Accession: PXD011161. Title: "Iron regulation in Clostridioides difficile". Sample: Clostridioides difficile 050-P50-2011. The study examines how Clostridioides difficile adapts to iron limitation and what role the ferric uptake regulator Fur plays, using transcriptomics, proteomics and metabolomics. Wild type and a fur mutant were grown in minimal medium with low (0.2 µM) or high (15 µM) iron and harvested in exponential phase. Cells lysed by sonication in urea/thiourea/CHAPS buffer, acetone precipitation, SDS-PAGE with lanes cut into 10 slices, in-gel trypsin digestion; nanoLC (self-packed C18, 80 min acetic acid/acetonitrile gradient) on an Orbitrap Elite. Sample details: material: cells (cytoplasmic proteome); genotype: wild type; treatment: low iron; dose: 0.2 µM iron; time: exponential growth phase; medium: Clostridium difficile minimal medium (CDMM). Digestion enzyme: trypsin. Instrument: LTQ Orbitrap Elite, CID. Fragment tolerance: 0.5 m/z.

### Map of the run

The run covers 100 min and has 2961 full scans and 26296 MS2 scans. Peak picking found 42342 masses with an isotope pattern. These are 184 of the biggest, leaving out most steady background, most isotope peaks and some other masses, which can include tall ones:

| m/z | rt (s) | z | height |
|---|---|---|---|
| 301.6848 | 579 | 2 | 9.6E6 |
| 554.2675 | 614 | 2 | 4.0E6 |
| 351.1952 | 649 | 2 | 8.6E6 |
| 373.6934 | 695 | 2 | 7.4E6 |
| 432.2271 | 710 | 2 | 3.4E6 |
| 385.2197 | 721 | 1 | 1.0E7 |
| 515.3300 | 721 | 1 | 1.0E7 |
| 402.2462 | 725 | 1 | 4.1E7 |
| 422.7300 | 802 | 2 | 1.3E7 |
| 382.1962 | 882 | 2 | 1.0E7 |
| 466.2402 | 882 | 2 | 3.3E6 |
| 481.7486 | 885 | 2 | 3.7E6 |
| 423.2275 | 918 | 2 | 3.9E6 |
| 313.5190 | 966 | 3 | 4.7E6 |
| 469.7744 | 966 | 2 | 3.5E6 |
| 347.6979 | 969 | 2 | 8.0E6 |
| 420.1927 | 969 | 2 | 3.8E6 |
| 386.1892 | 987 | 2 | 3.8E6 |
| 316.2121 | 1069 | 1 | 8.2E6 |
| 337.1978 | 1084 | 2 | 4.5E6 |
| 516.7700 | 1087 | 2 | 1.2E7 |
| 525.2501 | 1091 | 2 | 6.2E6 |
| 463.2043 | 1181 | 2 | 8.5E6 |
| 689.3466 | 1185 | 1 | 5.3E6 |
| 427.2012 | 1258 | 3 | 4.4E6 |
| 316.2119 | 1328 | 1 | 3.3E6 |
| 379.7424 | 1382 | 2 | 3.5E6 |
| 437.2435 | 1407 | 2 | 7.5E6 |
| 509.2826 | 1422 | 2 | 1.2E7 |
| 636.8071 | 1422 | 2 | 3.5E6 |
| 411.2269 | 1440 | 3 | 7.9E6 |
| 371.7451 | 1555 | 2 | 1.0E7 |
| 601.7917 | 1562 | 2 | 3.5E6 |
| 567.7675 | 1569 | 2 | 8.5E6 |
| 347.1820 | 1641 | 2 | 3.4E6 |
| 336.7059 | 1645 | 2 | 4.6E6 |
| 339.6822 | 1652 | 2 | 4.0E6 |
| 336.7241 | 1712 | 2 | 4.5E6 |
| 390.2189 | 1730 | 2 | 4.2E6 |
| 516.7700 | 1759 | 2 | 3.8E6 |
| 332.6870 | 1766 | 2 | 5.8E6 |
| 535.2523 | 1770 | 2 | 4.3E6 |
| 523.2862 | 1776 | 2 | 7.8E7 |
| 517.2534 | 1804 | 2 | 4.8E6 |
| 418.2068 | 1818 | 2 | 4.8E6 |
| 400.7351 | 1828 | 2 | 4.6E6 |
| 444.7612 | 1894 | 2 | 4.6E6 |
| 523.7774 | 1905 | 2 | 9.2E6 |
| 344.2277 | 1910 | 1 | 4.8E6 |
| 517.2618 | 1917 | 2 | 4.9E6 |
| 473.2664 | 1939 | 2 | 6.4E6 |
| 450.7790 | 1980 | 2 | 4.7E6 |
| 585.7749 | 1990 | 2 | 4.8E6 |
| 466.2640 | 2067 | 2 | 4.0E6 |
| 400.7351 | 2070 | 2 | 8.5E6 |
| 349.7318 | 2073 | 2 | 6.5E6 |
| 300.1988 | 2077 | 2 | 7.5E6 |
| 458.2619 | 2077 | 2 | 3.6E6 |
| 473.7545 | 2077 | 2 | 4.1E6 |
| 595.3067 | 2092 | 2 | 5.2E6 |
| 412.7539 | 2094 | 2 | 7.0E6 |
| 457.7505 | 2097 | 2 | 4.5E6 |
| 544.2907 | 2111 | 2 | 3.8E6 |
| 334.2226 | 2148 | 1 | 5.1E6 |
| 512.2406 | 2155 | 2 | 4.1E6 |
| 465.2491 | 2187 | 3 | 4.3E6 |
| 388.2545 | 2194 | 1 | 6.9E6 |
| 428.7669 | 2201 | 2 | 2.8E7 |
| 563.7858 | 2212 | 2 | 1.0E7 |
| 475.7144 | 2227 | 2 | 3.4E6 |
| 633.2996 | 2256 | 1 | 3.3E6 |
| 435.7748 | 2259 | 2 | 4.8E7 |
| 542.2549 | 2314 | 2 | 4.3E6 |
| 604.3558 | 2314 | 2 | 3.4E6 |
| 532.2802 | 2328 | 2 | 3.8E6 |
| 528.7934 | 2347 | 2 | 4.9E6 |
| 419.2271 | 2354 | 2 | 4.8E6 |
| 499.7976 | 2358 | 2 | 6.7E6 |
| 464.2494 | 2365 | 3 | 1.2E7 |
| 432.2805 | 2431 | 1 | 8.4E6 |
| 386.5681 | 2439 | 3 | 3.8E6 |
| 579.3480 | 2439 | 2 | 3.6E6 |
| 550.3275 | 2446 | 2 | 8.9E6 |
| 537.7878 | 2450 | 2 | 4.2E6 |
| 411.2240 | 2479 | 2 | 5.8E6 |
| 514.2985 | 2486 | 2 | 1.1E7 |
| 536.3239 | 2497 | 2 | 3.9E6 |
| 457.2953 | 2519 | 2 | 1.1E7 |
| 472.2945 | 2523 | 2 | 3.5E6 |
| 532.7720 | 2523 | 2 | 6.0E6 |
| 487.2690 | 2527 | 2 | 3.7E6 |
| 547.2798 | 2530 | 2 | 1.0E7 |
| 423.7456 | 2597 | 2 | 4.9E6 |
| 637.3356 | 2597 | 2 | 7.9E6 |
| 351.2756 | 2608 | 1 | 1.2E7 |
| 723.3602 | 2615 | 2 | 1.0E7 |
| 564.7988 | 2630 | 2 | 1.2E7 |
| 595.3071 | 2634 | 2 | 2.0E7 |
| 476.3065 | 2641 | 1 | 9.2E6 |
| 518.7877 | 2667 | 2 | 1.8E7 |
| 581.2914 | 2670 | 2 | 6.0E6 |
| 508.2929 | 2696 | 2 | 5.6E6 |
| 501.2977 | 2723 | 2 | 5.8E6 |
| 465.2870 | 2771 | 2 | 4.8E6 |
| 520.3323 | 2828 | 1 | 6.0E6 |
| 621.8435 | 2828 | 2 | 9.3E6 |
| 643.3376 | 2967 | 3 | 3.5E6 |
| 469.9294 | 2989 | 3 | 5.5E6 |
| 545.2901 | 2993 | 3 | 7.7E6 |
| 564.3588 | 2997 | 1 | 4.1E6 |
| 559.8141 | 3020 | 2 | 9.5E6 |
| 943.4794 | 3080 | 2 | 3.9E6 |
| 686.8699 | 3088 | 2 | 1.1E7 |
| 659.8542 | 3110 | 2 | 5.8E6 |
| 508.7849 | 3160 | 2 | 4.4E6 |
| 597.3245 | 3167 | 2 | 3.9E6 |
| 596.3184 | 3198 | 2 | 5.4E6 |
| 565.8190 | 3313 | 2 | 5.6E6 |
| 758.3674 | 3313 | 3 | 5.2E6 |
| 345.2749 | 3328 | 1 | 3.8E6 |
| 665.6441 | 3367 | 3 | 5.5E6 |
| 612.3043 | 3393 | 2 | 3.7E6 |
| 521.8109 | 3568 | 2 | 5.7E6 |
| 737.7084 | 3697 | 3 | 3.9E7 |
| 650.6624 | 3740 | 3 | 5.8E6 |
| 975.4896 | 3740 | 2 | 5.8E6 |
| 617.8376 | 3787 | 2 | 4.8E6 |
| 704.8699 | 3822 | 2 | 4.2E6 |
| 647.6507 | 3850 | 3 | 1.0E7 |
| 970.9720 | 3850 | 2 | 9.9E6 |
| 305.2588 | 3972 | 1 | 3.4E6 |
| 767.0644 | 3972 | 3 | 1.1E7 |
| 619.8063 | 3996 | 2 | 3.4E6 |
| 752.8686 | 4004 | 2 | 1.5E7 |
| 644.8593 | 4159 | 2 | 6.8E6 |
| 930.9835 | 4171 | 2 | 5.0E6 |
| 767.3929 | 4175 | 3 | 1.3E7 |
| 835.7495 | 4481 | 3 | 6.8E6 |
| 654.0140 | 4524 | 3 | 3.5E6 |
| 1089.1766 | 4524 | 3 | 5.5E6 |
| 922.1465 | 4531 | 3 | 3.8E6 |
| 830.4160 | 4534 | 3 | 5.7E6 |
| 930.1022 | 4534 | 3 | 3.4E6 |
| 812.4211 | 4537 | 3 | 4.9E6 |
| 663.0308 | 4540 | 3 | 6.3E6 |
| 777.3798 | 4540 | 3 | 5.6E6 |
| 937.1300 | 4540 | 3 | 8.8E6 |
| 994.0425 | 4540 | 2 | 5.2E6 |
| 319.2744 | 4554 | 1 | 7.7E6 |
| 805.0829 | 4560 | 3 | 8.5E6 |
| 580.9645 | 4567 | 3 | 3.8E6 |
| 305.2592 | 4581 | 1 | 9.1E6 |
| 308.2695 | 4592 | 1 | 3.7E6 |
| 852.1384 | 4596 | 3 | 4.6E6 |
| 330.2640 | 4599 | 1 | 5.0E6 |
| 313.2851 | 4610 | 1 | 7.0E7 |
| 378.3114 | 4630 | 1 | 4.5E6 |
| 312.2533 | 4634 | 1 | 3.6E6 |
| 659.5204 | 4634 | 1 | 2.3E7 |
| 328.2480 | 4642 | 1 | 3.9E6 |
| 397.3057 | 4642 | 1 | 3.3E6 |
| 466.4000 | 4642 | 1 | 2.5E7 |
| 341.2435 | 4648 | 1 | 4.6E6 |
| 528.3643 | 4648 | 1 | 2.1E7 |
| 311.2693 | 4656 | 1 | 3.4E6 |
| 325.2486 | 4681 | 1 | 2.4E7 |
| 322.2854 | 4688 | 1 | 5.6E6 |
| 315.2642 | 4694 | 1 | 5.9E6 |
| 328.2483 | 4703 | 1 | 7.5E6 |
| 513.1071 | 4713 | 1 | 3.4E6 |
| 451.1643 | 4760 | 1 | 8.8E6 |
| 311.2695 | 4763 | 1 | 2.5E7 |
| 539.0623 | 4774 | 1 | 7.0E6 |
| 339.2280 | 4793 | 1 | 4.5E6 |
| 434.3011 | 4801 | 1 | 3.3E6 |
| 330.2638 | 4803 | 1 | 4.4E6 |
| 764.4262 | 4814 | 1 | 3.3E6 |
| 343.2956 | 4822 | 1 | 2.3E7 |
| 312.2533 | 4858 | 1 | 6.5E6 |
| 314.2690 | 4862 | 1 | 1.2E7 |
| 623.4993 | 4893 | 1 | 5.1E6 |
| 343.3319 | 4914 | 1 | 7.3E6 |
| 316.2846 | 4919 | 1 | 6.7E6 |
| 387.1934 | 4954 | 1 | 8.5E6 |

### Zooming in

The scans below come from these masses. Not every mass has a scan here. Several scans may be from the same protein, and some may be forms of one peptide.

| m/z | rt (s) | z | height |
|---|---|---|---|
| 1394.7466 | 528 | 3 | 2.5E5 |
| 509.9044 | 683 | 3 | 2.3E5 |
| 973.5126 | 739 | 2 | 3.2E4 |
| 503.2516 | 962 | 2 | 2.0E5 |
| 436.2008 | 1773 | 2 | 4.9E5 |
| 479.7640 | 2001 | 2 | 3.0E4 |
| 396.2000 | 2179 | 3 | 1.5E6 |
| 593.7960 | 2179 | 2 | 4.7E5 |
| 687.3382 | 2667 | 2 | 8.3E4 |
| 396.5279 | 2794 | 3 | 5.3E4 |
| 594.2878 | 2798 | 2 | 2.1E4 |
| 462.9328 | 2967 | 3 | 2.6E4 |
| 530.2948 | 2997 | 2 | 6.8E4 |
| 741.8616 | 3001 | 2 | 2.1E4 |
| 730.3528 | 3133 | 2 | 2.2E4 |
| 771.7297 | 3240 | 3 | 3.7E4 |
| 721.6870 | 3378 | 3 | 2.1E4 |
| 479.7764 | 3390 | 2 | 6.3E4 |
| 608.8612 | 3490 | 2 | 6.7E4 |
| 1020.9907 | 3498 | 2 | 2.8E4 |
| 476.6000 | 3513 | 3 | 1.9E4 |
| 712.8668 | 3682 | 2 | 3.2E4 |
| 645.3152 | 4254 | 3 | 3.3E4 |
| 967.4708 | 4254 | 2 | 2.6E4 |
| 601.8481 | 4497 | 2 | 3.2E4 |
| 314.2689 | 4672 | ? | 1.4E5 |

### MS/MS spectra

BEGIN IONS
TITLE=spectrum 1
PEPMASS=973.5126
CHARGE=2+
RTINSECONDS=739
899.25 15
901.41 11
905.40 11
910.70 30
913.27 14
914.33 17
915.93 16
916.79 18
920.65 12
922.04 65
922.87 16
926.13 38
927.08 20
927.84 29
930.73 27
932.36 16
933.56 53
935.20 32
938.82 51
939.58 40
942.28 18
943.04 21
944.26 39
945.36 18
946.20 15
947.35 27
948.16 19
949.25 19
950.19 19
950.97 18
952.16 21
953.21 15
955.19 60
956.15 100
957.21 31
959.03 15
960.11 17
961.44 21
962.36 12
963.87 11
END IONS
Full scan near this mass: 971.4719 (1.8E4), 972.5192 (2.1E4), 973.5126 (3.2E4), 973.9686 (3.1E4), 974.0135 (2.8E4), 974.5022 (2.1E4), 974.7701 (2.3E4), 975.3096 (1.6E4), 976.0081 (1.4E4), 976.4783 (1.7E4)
What each peak is: no ion series assigned
Possible identities: no reliable match

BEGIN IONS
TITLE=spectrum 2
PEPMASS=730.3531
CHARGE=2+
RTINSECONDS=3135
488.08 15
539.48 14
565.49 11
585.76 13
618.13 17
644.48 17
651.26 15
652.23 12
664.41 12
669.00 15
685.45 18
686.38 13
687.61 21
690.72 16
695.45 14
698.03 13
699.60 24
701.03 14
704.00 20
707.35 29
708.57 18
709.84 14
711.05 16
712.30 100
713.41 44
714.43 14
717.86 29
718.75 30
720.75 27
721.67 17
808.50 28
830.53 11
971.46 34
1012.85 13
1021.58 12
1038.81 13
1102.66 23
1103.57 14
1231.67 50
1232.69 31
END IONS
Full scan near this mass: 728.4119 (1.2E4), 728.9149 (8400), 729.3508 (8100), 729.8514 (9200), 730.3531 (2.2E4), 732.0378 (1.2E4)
What each peak is: y6+ at 707.35, y7+ at 808.50, y8+ at 971.46, y9+ at 1102.66, y10+ at 1231.67, b4+ at 488.08, b5+ at 651.26, parent-H2O++ at 720.75, y9+ M+1 at 1103.57, y10+ M+1 at 1232.69
Possible identities:
1. VQEMYTGFNEIK picked at isotope +1 (highly likely)
Source protein: ABC transporter ATP-binding protein (BN1095_20171, A0A031WEM9)

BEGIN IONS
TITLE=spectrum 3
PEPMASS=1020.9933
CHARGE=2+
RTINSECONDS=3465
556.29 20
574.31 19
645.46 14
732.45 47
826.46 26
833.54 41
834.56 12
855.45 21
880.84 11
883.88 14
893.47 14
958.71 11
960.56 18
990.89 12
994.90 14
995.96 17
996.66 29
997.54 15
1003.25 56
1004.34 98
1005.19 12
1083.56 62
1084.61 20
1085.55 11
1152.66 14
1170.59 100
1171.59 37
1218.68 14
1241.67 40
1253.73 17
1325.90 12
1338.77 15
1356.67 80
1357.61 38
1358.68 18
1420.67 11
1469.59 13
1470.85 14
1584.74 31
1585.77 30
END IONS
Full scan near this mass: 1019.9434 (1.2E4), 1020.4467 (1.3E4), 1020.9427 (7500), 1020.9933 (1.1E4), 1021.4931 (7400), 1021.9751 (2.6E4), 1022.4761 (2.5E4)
What each peak is: no ion series assigned
Possible identities: no reliable match

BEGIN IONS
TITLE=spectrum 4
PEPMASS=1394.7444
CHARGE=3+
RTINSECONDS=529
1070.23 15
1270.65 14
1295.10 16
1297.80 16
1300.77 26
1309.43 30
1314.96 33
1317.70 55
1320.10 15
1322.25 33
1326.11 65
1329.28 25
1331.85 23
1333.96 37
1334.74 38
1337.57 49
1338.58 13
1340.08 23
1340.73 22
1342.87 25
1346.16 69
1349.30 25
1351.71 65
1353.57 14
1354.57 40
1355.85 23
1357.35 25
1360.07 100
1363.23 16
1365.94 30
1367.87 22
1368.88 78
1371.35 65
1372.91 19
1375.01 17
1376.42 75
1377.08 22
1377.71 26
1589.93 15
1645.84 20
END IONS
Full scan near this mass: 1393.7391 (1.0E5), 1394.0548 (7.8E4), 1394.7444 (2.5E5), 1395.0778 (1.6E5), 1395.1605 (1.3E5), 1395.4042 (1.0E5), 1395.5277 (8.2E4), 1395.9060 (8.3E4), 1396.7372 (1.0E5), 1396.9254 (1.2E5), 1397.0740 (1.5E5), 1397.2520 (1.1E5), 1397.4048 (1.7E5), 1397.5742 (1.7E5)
What each peak is: no ion series assigned
Possible identities: unassigned

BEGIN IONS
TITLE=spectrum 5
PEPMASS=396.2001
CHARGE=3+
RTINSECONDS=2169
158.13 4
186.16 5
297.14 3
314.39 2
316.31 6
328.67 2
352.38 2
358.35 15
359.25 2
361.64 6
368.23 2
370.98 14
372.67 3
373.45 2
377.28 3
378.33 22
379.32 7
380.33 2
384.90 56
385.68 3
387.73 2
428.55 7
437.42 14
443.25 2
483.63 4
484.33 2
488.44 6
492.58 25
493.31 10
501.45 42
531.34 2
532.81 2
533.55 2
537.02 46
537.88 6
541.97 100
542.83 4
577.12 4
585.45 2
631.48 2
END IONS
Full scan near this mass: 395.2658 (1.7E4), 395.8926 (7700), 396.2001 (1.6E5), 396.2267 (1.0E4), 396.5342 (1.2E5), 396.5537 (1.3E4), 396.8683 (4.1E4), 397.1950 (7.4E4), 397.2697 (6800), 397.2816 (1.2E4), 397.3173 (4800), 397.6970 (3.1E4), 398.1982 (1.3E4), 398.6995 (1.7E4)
What each peak is: y4+ at 484.33, y5+ at 631.48, y5++ at 316.31, y6++ at 372.67, y7++ at 437.42, y8++ at 501.45, y9++ at 537.02, y9+++ at 358.35, b2+ at 186.16, b3-NH3+ at 297.14, a2+ at 158.13, y8-H2O++ or y8-NH3++ at 492.58
Possible identities:
1. NAQELFEHAK (almost certain)
Source protein: Polysaccharide deacetylase (pdaA_6, A0AB74R4C1)

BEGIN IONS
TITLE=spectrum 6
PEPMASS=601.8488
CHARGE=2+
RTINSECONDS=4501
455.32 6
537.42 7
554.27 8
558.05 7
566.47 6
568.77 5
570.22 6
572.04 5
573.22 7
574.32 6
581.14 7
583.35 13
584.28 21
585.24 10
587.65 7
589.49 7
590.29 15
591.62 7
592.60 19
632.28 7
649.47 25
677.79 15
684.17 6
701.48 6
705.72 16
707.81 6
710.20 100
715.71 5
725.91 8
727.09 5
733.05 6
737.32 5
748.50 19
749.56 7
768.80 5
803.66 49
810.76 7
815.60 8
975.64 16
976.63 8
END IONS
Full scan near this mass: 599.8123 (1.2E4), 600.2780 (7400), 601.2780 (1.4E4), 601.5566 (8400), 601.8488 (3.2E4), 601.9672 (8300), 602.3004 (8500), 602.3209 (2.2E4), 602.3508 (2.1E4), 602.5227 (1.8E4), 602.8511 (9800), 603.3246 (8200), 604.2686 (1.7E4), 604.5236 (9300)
What each peak is: y5+ at 649.47, y6+ at 748.50, y9+ at 975.64, b5+ at 455.32, b6+ at 554.27, b7+ at 701.48, b6-NH3+ at 537.42, y6+ M+1 at 749.56, y9+ M+1 at 976.63
Possible identities:
1. NLGGLVFVDLR (highly likely)
Source protein: Aspartate--tRNA ligase (aspS, Q183H4)

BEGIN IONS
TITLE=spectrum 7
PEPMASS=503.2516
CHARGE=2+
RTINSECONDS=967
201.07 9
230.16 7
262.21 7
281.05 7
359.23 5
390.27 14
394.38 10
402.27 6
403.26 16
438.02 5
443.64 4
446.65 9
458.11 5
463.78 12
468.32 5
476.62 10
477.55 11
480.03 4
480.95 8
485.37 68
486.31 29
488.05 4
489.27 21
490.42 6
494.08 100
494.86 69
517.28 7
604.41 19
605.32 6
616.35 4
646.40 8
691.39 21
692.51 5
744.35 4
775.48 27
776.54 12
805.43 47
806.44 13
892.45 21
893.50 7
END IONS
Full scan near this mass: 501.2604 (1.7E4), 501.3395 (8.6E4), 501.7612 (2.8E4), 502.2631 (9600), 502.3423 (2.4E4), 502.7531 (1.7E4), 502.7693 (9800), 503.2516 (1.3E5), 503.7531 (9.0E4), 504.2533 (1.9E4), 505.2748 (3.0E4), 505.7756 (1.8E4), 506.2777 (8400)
What each peak is: y2+ at 262.21, y3+ at 390.27, y4+ at 489.27, y5+ at 604.41, y6+ at 691.39, y7+ at 805.43, y7++ at 403.26, y8+ at 892.45, y8++ at 446.65, b2+ at 201.07, b4+ at 402.27, b5+ at 517.28, b6+ at 616.35, b7+ at 744.35, y7-H2O++ at 394.38, parent-H2O++ at 494.08, y4+ M+1 at 490.42, y5+ M+1 at 605.32, y6+ M+1 at 692.51, y7+ M+1 at 806.44, y8+ M+1 at 893.50
Possible identities:
1. ISNSDVQSR (almost certain)
Source protein: Aspartate--tRNA ligase (aspS, Q183H4)

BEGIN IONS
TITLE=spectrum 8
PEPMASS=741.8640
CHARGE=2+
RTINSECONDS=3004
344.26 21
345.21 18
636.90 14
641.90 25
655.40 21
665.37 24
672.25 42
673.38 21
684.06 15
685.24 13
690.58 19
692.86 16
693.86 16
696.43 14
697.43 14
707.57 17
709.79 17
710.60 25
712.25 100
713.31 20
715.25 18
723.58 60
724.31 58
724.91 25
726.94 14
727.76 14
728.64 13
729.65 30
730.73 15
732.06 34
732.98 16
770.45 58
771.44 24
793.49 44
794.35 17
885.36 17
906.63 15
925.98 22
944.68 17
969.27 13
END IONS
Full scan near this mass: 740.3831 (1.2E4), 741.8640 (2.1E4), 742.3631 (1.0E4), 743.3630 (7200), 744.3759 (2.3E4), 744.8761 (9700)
What each peak is: y5+ at 665.37, y6+ at 793.49, y7+ at 906.63, y10++ at 641.90, b6-H2O+ at 672.25, b6-H2O+ M+1 at 673.38, y6+ M+1 at 794.35
Possible identities:
1. EAM(ox)DNIQYEIIK (highly likely)
Source protein: Iron-dependent hydrogenase (SAMEA1710456_02305, A0AAX3H253)

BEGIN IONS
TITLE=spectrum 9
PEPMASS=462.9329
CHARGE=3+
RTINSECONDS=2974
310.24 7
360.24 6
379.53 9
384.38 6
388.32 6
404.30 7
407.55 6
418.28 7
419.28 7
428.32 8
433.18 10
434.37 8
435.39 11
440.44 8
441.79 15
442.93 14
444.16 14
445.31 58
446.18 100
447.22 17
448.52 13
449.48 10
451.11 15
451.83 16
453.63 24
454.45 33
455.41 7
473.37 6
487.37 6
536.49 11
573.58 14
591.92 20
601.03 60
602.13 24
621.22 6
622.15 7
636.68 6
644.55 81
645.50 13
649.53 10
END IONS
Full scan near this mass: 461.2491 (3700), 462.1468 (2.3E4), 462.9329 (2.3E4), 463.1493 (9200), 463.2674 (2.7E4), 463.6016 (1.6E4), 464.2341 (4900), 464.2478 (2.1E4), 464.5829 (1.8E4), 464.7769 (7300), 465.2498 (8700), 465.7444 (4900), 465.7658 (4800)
What each peak is: y3+ at 360.24, y4+ at 473.37, y9++ at 536.49, y10++ at 601.03, y11++ at 644.55, b4+ at 445.31, b11++ at 621.22
Possible identities:
1. VSEEKLVELVNK (almost certain)
Source protein: S-adenosylmethionine synthase (metK, Q18CL7)

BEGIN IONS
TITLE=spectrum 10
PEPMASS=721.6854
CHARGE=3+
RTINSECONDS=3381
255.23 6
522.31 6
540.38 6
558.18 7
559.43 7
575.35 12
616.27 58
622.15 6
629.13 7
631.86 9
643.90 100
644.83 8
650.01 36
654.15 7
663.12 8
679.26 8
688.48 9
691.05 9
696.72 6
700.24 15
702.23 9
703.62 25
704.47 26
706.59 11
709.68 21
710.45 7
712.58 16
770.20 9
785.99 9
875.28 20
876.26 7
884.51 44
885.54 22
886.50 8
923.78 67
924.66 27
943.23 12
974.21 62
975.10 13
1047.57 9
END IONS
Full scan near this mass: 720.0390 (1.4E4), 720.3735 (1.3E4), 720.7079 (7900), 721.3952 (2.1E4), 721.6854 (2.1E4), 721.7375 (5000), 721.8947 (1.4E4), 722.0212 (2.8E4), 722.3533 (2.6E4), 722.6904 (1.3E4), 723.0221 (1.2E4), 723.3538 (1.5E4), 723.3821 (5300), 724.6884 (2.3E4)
What each peak is: y5+ at 575.35, y11++ at 631.86, y12++ at 688.48, y13++ at 770.20, y15++ at 875.28, y16++ at 923.78, y16+++ at 616.27, y17++ at 974.21, y17+++ at 650.01, b14-H2O++ at 785.99
Possible identities:
1. SETPPIYIKDDDDVSEALR (highly likely)
Source protein: Aspartate--tRNA ligase (aspS, Q183H4)

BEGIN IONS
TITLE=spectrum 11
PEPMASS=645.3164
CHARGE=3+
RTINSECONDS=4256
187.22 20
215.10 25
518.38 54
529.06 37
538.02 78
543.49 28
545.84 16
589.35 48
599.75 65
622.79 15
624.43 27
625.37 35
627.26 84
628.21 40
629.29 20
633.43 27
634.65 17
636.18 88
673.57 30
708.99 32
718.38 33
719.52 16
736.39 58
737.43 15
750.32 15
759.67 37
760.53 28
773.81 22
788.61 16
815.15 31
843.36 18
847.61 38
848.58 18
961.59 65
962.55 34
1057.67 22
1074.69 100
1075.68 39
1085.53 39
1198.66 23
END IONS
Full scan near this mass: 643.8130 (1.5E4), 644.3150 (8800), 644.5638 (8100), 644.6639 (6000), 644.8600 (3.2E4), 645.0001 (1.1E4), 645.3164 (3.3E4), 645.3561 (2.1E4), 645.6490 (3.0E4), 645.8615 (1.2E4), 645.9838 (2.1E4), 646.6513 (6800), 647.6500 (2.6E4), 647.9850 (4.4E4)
What each peak is: y4+ at 518.38, y5+ at 589.35, y6+ at 736.39, b8+ at 843.36, b10+ at 1085.53, b10++ at 543.49, b11+ at 1198.66, b11++ at 599.75, b12++ at 673.57, b13++ at 708.99, b14++ at 759.67, b14-H2O++ at 750.32, b15-H2O++ at 815.15, y6+ M+1 at 737.43
Possible identities:
1. NPNM(ox)PTGDIEIFATELR (highly likely)
Source protein: Aspartate--tRNA ligase (aspS, Q183H4)

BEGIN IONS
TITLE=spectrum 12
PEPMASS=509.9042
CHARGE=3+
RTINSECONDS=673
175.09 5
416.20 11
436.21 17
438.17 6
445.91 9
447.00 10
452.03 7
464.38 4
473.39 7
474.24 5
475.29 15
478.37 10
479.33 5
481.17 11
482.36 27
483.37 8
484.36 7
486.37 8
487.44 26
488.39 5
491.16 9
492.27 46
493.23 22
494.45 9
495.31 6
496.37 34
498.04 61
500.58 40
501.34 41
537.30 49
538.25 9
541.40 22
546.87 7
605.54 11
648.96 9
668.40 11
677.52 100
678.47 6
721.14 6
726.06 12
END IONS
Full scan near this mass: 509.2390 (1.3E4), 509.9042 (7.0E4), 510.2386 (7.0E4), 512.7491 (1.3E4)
What each peak is: no ion series assigned
Possible identities: no peptide assigned

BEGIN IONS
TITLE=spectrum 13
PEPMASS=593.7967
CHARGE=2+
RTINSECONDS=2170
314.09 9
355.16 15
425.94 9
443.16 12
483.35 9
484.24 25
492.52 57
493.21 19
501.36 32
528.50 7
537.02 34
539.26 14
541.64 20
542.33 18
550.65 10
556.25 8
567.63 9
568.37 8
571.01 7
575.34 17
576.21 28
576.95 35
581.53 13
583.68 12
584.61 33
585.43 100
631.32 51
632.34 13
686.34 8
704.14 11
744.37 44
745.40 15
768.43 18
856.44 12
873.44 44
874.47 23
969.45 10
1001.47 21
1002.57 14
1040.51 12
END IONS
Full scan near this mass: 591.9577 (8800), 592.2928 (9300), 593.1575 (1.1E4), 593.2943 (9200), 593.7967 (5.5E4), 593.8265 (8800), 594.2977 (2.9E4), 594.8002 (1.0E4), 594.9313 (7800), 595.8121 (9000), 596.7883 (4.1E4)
Same neutral mass as scan 5, at another charge and at about the same time. Recurring here: that scan's y4+, y5+, y8++ and y9++.
What each peak is: y3+ at 355.16, y4+ at 484.24, y5+ at 631.32, y6+ at 744.37, y7+ at 873.44, y8+ at 1001.47, y8++ at 501.36, y9++ at 537.02, b3+ at 314.09, b4+ at 443.16, b5+ at 556.25, b8+ at 969.45, b9+ at 1040.51, y7-NH3+ at 856.44, b5-NH3+ at 539.26, b6-NH3+ at 686.34, parent-H2O++ at 584.61, y5+ M+1 at 632.34, y6+ M+1 at 745.40, y7+ M+1 at 874.47, y8+ M+1 at 1002.57
Possible identities:
1. NAQELFEHAK (almost certain)
Source protein: Polysaccharide deacetylase (pdaA_6, A0AB74R4C1)

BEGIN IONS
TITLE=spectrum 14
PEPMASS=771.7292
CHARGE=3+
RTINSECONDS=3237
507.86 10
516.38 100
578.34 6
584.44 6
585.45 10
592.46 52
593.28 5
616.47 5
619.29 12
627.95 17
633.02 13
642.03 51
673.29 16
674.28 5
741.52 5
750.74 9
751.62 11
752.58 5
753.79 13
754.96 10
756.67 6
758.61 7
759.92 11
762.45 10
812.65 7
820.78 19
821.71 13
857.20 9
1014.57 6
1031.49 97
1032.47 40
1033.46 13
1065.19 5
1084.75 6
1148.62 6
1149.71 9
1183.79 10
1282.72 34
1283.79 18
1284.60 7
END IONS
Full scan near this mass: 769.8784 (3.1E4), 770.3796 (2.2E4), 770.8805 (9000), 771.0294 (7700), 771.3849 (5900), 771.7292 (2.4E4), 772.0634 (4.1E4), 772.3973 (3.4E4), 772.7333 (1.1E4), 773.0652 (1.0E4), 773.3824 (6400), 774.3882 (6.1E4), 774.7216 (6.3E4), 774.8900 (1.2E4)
What each peak is: y6+ at 616.47, y7+ at 673.29, y10+ at 1031.49, y10++ at 516.38, y14++ at 751.62, y19++ at 1065.19, b10+ at 1183.79, b10++ at 592.46, b11+ at 1282.72, b11++ at 642.03, y10-NH3+ at 1014.57, b11-H2O++ at 633.02, b14++ or y8+ at 820.78, y7+ M+1 at 674.28, y10+ M+1 at 1032.47, b11+ M+1 at 1283.79
Possible identities:
1. AIEQEQLKNEVPNFGPGDTVK (highly likely)
Source protein: Large ribosomal subunit protein bL19 (rplS, Q18BC1)

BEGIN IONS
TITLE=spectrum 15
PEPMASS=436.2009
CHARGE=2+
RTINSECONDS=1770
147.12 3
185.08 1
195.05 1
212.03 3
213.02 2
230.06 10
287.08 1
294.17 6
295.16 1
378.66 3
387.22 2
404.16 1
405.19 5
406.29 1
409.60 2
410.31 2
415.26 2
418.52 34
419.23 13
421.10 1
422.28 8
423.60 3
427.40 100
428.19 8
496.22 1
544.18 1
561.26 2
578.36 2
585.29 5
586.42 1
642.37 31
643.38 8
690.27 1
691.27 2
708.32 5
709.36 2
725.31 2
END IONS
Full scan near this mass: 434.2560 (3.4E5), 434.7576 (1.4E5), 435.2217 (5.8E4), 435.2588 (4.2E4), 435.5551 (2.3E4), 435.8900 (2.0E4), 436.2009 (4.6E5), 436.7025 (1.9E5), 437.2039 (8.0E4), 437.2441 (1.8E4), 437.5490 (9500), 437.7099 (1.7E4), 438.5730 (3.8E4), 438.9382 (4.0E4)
What each peak is: y1+ at 147.12, y2+ at 294.17, y3+ at 422.28, y4+ at 585.29, y5+ at 642.37, y6++ at 378.66, b2+ at 230.06, y3-NH3+ at 405.19, b2-H2O+ at 212.03, b6-NH3+ at 708.32, parent-H2O++ at 427.40, y3-NH3+ M+1 at 406.29, y4+ M+1 at 586.42, y5+ M+1 at 643.38, b6-NH3+ M+1 at 709.36
Possible identities:
1. DNGYQFK (almost certain)
Source protein: Polysaccharide deacetylase (pdaA_6, A0AB74R4C1)

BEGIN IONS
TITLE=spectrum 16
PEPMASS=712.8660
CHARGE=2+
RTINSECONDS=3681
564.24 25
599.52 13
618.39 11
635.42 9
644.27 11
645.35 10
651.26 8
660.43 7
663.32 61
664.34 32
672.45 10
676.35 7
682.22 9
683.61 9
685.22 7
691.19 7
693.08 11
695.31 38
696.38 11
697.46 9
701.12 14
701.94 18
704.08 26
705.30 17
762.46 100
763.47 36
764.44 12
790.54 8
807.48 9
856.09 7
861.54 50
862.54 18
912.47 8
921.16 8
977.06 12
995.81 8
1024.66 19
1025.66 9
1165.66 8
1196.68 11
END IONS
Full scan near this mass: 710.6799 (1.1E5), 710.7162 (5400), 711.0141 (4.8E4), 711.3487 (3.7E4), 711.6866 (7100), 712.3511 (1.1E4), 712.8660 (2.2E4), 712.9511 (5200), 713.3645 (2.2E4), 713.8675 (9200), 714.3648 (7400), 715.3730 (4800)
What each peak is: y6+ at 618.39, y8+ at 762.46, y9+ at 861.54, y10+ at 1024.66, y12+ at 1196.68, b5+ at 564.24, b6+ at 663.32, b8+ at 807.48, b12+ at 1165.66, parent-H2O++ at 704.08, b6+ M+1 at 664.34, y8+ M+1 at 763.47, y9+ M+1 at 862.54, y10+ M+1 at 1025.66
Possible identities:
1. DLGDYVGSTSGIIK (almost certain)
Source protein: Quinolinate synthase (nadA, Q185P4)

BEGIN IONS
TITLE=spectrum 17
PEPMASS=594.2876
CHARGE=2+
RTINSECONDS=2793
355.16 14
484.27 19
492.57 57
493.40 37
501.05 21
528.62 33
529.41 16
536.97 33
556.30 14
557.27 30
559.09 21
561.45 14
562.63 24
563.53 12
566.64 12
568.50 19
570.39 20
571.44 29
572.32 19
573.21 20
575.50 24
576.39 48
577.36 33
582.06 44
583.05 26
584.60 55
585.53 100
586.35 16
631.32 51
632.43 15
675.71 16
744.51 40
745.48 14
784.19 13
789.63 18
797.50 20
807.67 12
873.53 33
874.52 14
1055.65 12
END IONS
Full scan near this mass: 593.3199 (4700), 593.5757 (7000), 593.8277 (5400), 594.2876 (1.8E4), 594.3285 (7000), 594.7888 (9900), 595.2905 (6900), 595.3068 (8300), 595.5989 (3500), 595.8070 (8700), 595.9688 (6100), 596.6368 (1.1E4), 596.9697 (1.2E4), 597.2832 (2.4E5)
Compared with scan 13, this peptide measures about 0.98 Da heavier. The peaks in common include that scan's y3+, y4+, y5+, y6+, y7+ and y9++.
What each peak is: y3+ at 355.16, y4+ at 484.27, y5+ at 631.32, y6+ at 744.51, y7+ at 873.53, y9++ at 536.97, b5+ at 557.27, parent-H2O++ at 585.53, y5+ M+1 at 632.43, y6+ M+1 at 745.48, y7+ M+1 at 874.52
Possible identities:
1. N(deam)AQELFEHAK (highly likely)
Source protein: Polysaccharide deacetylase (pdaA_6, A0AB74R4C1)

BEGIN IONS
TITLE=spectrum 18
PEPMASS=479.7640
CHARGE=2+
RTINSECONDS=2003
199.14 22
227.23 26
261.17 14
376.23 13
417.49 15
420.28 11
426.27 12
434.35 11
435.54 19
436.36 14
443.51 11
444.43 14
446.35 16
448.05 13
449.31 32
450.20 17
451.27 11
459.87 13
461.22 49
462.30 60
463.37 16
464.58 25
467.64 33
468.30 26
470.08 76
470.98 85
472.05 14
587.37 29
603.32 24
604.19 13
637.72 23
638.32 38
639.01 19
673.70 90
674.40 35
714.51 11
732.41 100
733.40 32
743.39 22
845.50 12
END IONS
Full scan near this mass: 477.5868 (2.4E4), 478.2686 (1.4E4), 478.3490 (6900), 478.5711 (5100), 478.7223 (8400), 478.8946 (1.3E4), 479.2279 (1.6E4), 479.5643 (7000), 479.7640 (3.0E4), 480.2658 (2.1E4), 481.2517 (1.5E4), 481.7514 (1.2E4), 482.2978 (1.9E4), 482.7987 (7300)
What each peak is: y2+ at 261.17, y3+ at 376.23, y5+ at 603.32, y6+ at 732.41, y7+ at 845.50, b2+ at 227.23, a2+ at 199.14, parent-H2O++ at 470.98, y6+ M+1 at 733.40
Possible identities:
1. ILENIDNK (almost certain)
Source protein: Quinolinate synthase (nadA, Q185P4)

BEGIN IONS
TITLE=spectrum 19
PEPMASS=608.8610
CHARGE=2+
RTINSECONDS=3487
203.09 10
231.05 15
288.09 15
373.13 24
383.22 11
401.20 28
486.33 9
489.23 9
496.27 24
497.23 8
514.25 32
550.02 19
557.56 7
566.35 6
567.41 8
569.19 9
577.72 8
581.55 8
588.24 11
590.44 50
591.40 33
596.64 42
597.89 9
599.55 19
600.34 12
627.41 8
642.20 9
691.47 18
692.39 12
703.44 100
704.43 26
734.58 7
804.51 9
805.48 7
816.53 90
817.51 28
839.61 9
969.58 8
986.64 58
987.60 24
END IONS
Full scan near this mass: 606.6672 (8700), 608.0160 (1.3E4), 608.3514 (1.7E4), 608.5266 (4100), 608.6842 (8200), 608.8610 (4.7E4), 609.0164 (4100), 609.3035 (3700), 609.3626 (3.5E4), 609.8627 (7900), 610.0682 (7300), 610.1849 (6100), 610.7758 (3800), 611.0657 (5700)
What each peak is: y4+ at 489.23, y5+ at 590.44, y6+ at 703.44, y7+ at 816.53, y9+ at 986.64, b2+ at 231.05, b3+ at 288.09, b4+ at 401.20, b5+ at 514.25, b6+ at 627.41, b4-H2O+ at 383.22, b5-H2O+ at 496.27, a2+ at 203.09, a4+ at 373.13, a5+ at 486.33, b5-H2O+ M+1 at 497.23, y6+ M+1 at 704.43, y7+ M+1 at 817.51, y9+ M+1 at 987.60
Possible identities:
1. TEGLIITQLTK (almost certain)
Source protein: ABC transporter ATP-binding protein (BN1095_20171, A0A031WEM9)

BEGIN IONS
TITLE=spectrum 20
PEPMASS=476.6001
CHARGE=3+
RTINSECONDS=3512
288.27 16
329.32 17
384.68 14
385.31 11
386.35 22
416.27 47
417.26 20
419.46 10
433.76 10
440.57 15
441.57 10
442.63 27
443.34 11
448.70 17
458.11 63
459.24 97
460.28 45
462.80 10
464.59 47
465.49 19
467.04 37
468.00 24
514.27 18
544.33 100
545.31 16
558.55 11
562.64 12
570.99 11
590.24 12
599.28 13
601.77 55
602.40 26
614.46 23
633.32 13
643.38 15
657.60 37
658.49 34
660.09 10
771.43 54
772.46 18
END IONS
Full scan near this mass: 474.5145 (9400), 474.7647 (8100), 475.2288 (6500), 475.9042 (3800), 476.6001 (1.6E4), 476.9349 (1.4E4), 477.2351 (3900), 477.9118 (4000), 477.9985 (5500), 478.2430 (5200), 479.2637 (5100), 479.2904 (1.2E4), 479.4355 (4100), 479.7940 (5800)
What each peak is: no ion series assigned
Possible identities: not identified

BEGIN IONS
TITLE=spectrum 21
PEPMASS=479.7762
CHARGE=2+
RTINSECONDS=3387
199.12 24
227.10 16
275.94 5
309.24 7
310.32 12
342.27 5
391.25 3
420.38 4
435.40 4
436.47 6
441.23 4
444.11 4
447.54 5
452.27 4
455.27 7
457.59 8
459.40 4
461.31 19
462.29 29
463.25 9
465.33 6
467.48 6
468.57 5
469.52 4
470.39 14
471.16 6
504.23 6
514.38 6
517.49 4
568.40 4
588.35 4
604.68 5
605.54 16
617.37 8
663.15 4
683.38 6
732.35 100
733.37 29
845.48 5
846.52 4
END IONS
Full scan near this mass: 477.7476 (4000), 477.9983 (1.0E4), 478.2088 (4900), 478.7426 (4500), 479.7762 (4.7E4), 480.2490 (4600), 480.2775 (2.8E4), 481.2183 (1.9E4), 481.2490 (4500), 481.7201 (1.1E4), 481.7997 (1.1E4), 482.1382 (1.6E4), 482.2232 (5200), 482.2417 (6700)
What each peak is: y3+ at 391.25, y4+ at 504.23, y5+ at 617.37, y5++ at 309.24, y6+ at 732.35, y7+ at 845.48, b2+ at 227.10, b3+ at 342.27, b4+ at 455.27, b5+ at 568.40, b6+ at 683.38, a2+ at 199.12, y6+ M+1 at 733.37
Possible identities:
1. IIDLLDEK (almost certain)
Source protein: PTS sugar transporter subunit IIA (KRQ00_000419, A0A9P3WQY4)

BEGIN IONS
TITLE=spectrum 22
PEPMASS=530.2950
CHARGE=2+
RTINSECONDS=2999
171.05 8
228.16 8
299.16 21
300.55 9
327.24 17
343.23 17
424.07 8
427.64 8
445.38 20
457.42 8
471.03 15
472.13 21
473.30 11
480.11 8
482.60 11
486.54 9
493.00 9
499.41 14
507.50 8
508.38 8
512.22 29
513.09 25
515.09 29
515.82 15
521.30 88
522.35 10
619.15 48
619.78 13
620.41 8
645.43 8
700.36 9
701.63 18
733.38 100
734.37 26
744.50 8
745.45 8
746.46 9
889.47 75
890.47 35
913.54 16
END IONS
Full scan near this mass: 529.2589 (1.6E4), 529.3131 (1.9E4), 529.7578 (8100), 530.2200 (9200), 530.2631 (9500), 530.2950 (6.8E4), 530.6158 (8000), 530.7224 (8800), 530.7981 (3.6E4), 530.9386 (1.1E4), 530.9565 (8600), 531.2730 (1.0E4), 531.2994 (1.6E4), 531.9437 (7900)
What each peak is: y3+ at 343.23, y4+ at 472.13, y5+ at 619.15, y6+ at 733.38, y8+ at 889.47, y8++ at 445.38, b2+ at 171.05, b3+ at 228.16, b4+ at 327.24, b9+ at 913.54, b5-NH3+ at 424.07, b7-NH3+ at 700.36, a4+ at 299.16, parent-H2O++ at 521.30, y6+ M+1 at 734.37, y8+ M+1 at 890.47
Possible identities:
1. GIGVNFEPVK (almost certain)
Source protein: Iron-dependent hydrogenase (SAMEA1710456_02305, A0AAX3H253)

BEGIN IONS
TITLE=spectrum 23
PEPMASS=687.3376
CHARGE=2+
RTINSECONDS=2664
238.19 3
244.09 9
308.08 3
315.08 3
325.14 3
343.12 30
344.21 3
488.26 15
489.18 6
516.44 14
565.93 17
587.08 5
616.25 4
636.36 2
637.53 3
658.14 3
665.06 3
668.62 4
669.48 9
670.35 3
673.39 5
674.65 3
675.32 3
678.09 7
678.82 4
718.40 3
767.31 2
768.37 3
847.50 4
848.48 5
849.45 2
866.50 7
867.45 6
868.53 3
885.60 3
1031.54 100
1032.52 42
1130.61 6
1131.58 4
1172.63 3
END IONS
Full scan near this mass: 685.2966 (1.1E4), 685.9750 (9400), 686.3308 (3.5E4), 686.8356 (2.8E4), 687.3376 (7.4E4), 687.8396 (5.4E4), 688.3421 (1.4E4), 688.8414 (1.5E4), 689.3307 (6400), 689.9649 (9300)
Relative to scan 14, this peptide measures about 939.51 Da lighter. The peaks in common include that scan's y6+, y10+ and y10++. Moved by the same mass: scan 14's b10+ to 244.09 (b2+ here), b11+ to 343.12 (b3+ here).
What each peak is: y6+ at 616.25, y10+ at 1031.54, y10++ at 516.44, y11+ at 1130.61, y11++ at 565.93, b2+ at 244.09, b3+ at 343.12, b3-H2O+ at 325.14, a3+ at 315.08, y10+ M+1 at 1032.52, y11+ M+1 at 1131.58
Possible identities:
1. NEVPNFGPGDTVK (highly likely)
Source protein: Large ribosomal subunit protein bL19 (rplS, Q18BC1)

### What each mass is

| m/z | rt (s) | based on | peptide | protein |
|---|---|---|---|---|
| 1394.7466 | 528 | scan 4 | unassigned | - |
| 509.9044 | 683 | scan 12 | unassigned | - |
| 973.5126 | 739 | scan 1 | unassigned | - |
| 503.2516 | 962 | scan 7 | ISNSDVQSR | aspS |
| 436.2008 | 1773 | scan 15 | DNGYQFK | Polysaccharide deacetylase (A0AB74R4C1) |
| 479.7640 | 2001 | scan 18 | ILENIDNK | nadA |
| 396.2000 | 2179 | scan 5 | NAQELFEHAK | Polysaccharide deacetylase (A0AB74R4C1) |
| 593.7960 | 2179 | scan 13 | NAQELFEHAK | Polysaccharide deacetylase (A0AB74R4C1) |
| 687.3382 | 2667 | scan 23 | NEVPNFGPGDTVK | rplS |
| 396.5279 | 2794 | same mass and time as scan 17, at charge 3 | N(deam)AQELFEHAK | Polysaccharide deacetylase (A0AB74R4C1) |
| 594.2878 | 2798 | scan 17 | N(deam)AQELFEHAK | Polysaccharide deacetylase (A0AB74R4C1) |
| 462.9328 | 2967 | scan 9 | VSEEKLVELVNK | metK |
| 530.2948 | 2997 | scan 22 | GIGVNFEPVK | Iron-dependent hydrogenase (A0AAX3H253) |
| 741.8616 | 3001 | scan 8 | EAM(ox)DNIQYEIIK | Iron-dependent hydrogenase (A0AAX3H253) |
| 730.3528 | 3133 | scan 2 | VQEMYTGFNEIK picked at isotope +1 | ABC transporter ATP-binding protein (A0A031WEM9) |
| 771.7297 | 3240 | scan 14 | AIEQEQLKNEVPNFGPGDTVK | rplS |
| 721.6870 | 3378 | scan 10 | SETPPIYIKDDDDVSEALR | aspS |
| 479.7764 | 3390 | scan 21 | IIDLLDEK | PTS sugar transporter subunit IIA (A0A9P3WQY4) |
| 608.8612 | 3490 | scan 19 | TEGLIITQLTK | ABC transporter ATP-binding protein (A0A031WEM9) |
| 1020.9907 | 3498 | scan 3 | unassigned | - |
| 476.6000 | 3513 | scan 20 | unassigned | - |
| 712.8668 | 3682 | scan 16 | DLGDYVGSTSGIIK | nadA |
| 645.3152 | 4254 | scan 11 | NPNM(ox)PTGDIEIFATELR | aspS |
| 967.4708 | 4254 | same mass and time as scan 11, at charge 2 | NPNM(ox)PTGDIEIFATELR | aspS |
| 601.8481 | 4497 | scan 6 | NLGGLVFVDLR | aspS |
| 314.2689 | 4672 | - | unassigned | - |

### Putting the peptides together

- Scans 2 and 19: 2 peptides of ABC transporter ATP-binding protein (BN1095_20171, A0A031WEM9). These scans cover residues 45-55 and 217-228 of its 596 residues.
- Scans 5, 13, 15 and 17: 2 peptides of Polysaccharide deacetylase (pdaA_6, A0AB74R4C1). These scans cover residues 240-249 and 284-290 of its 293 residues.
- Scans 6, 7, 10 and 11: 4 peptides of Aspartate--tRNA ligase (aspS, Q183H4). These scans cover residues 36-46, 90-106, 111-129 and 496-504 of its 595 residues.
- Scans 8 and 22: 2 peptides of Iron-dependent hydrogenase (SAMEA1710456_02305, A0AAX3H253). These scans cover residues 31-42 and 409-418 of its 496 residues.
- Scans 14 and 23: 2 peptides of Large ribosomal subunit protein bL19 (rplS, Q18BC1). These scans cover residues 7-27 of its 116 residues.
- Scans 16 and 18: 2 peptides of Quinolinate synthase (nadA, Q185P4). These scans cover residues 134-141 and 206-219 of its 304 residues.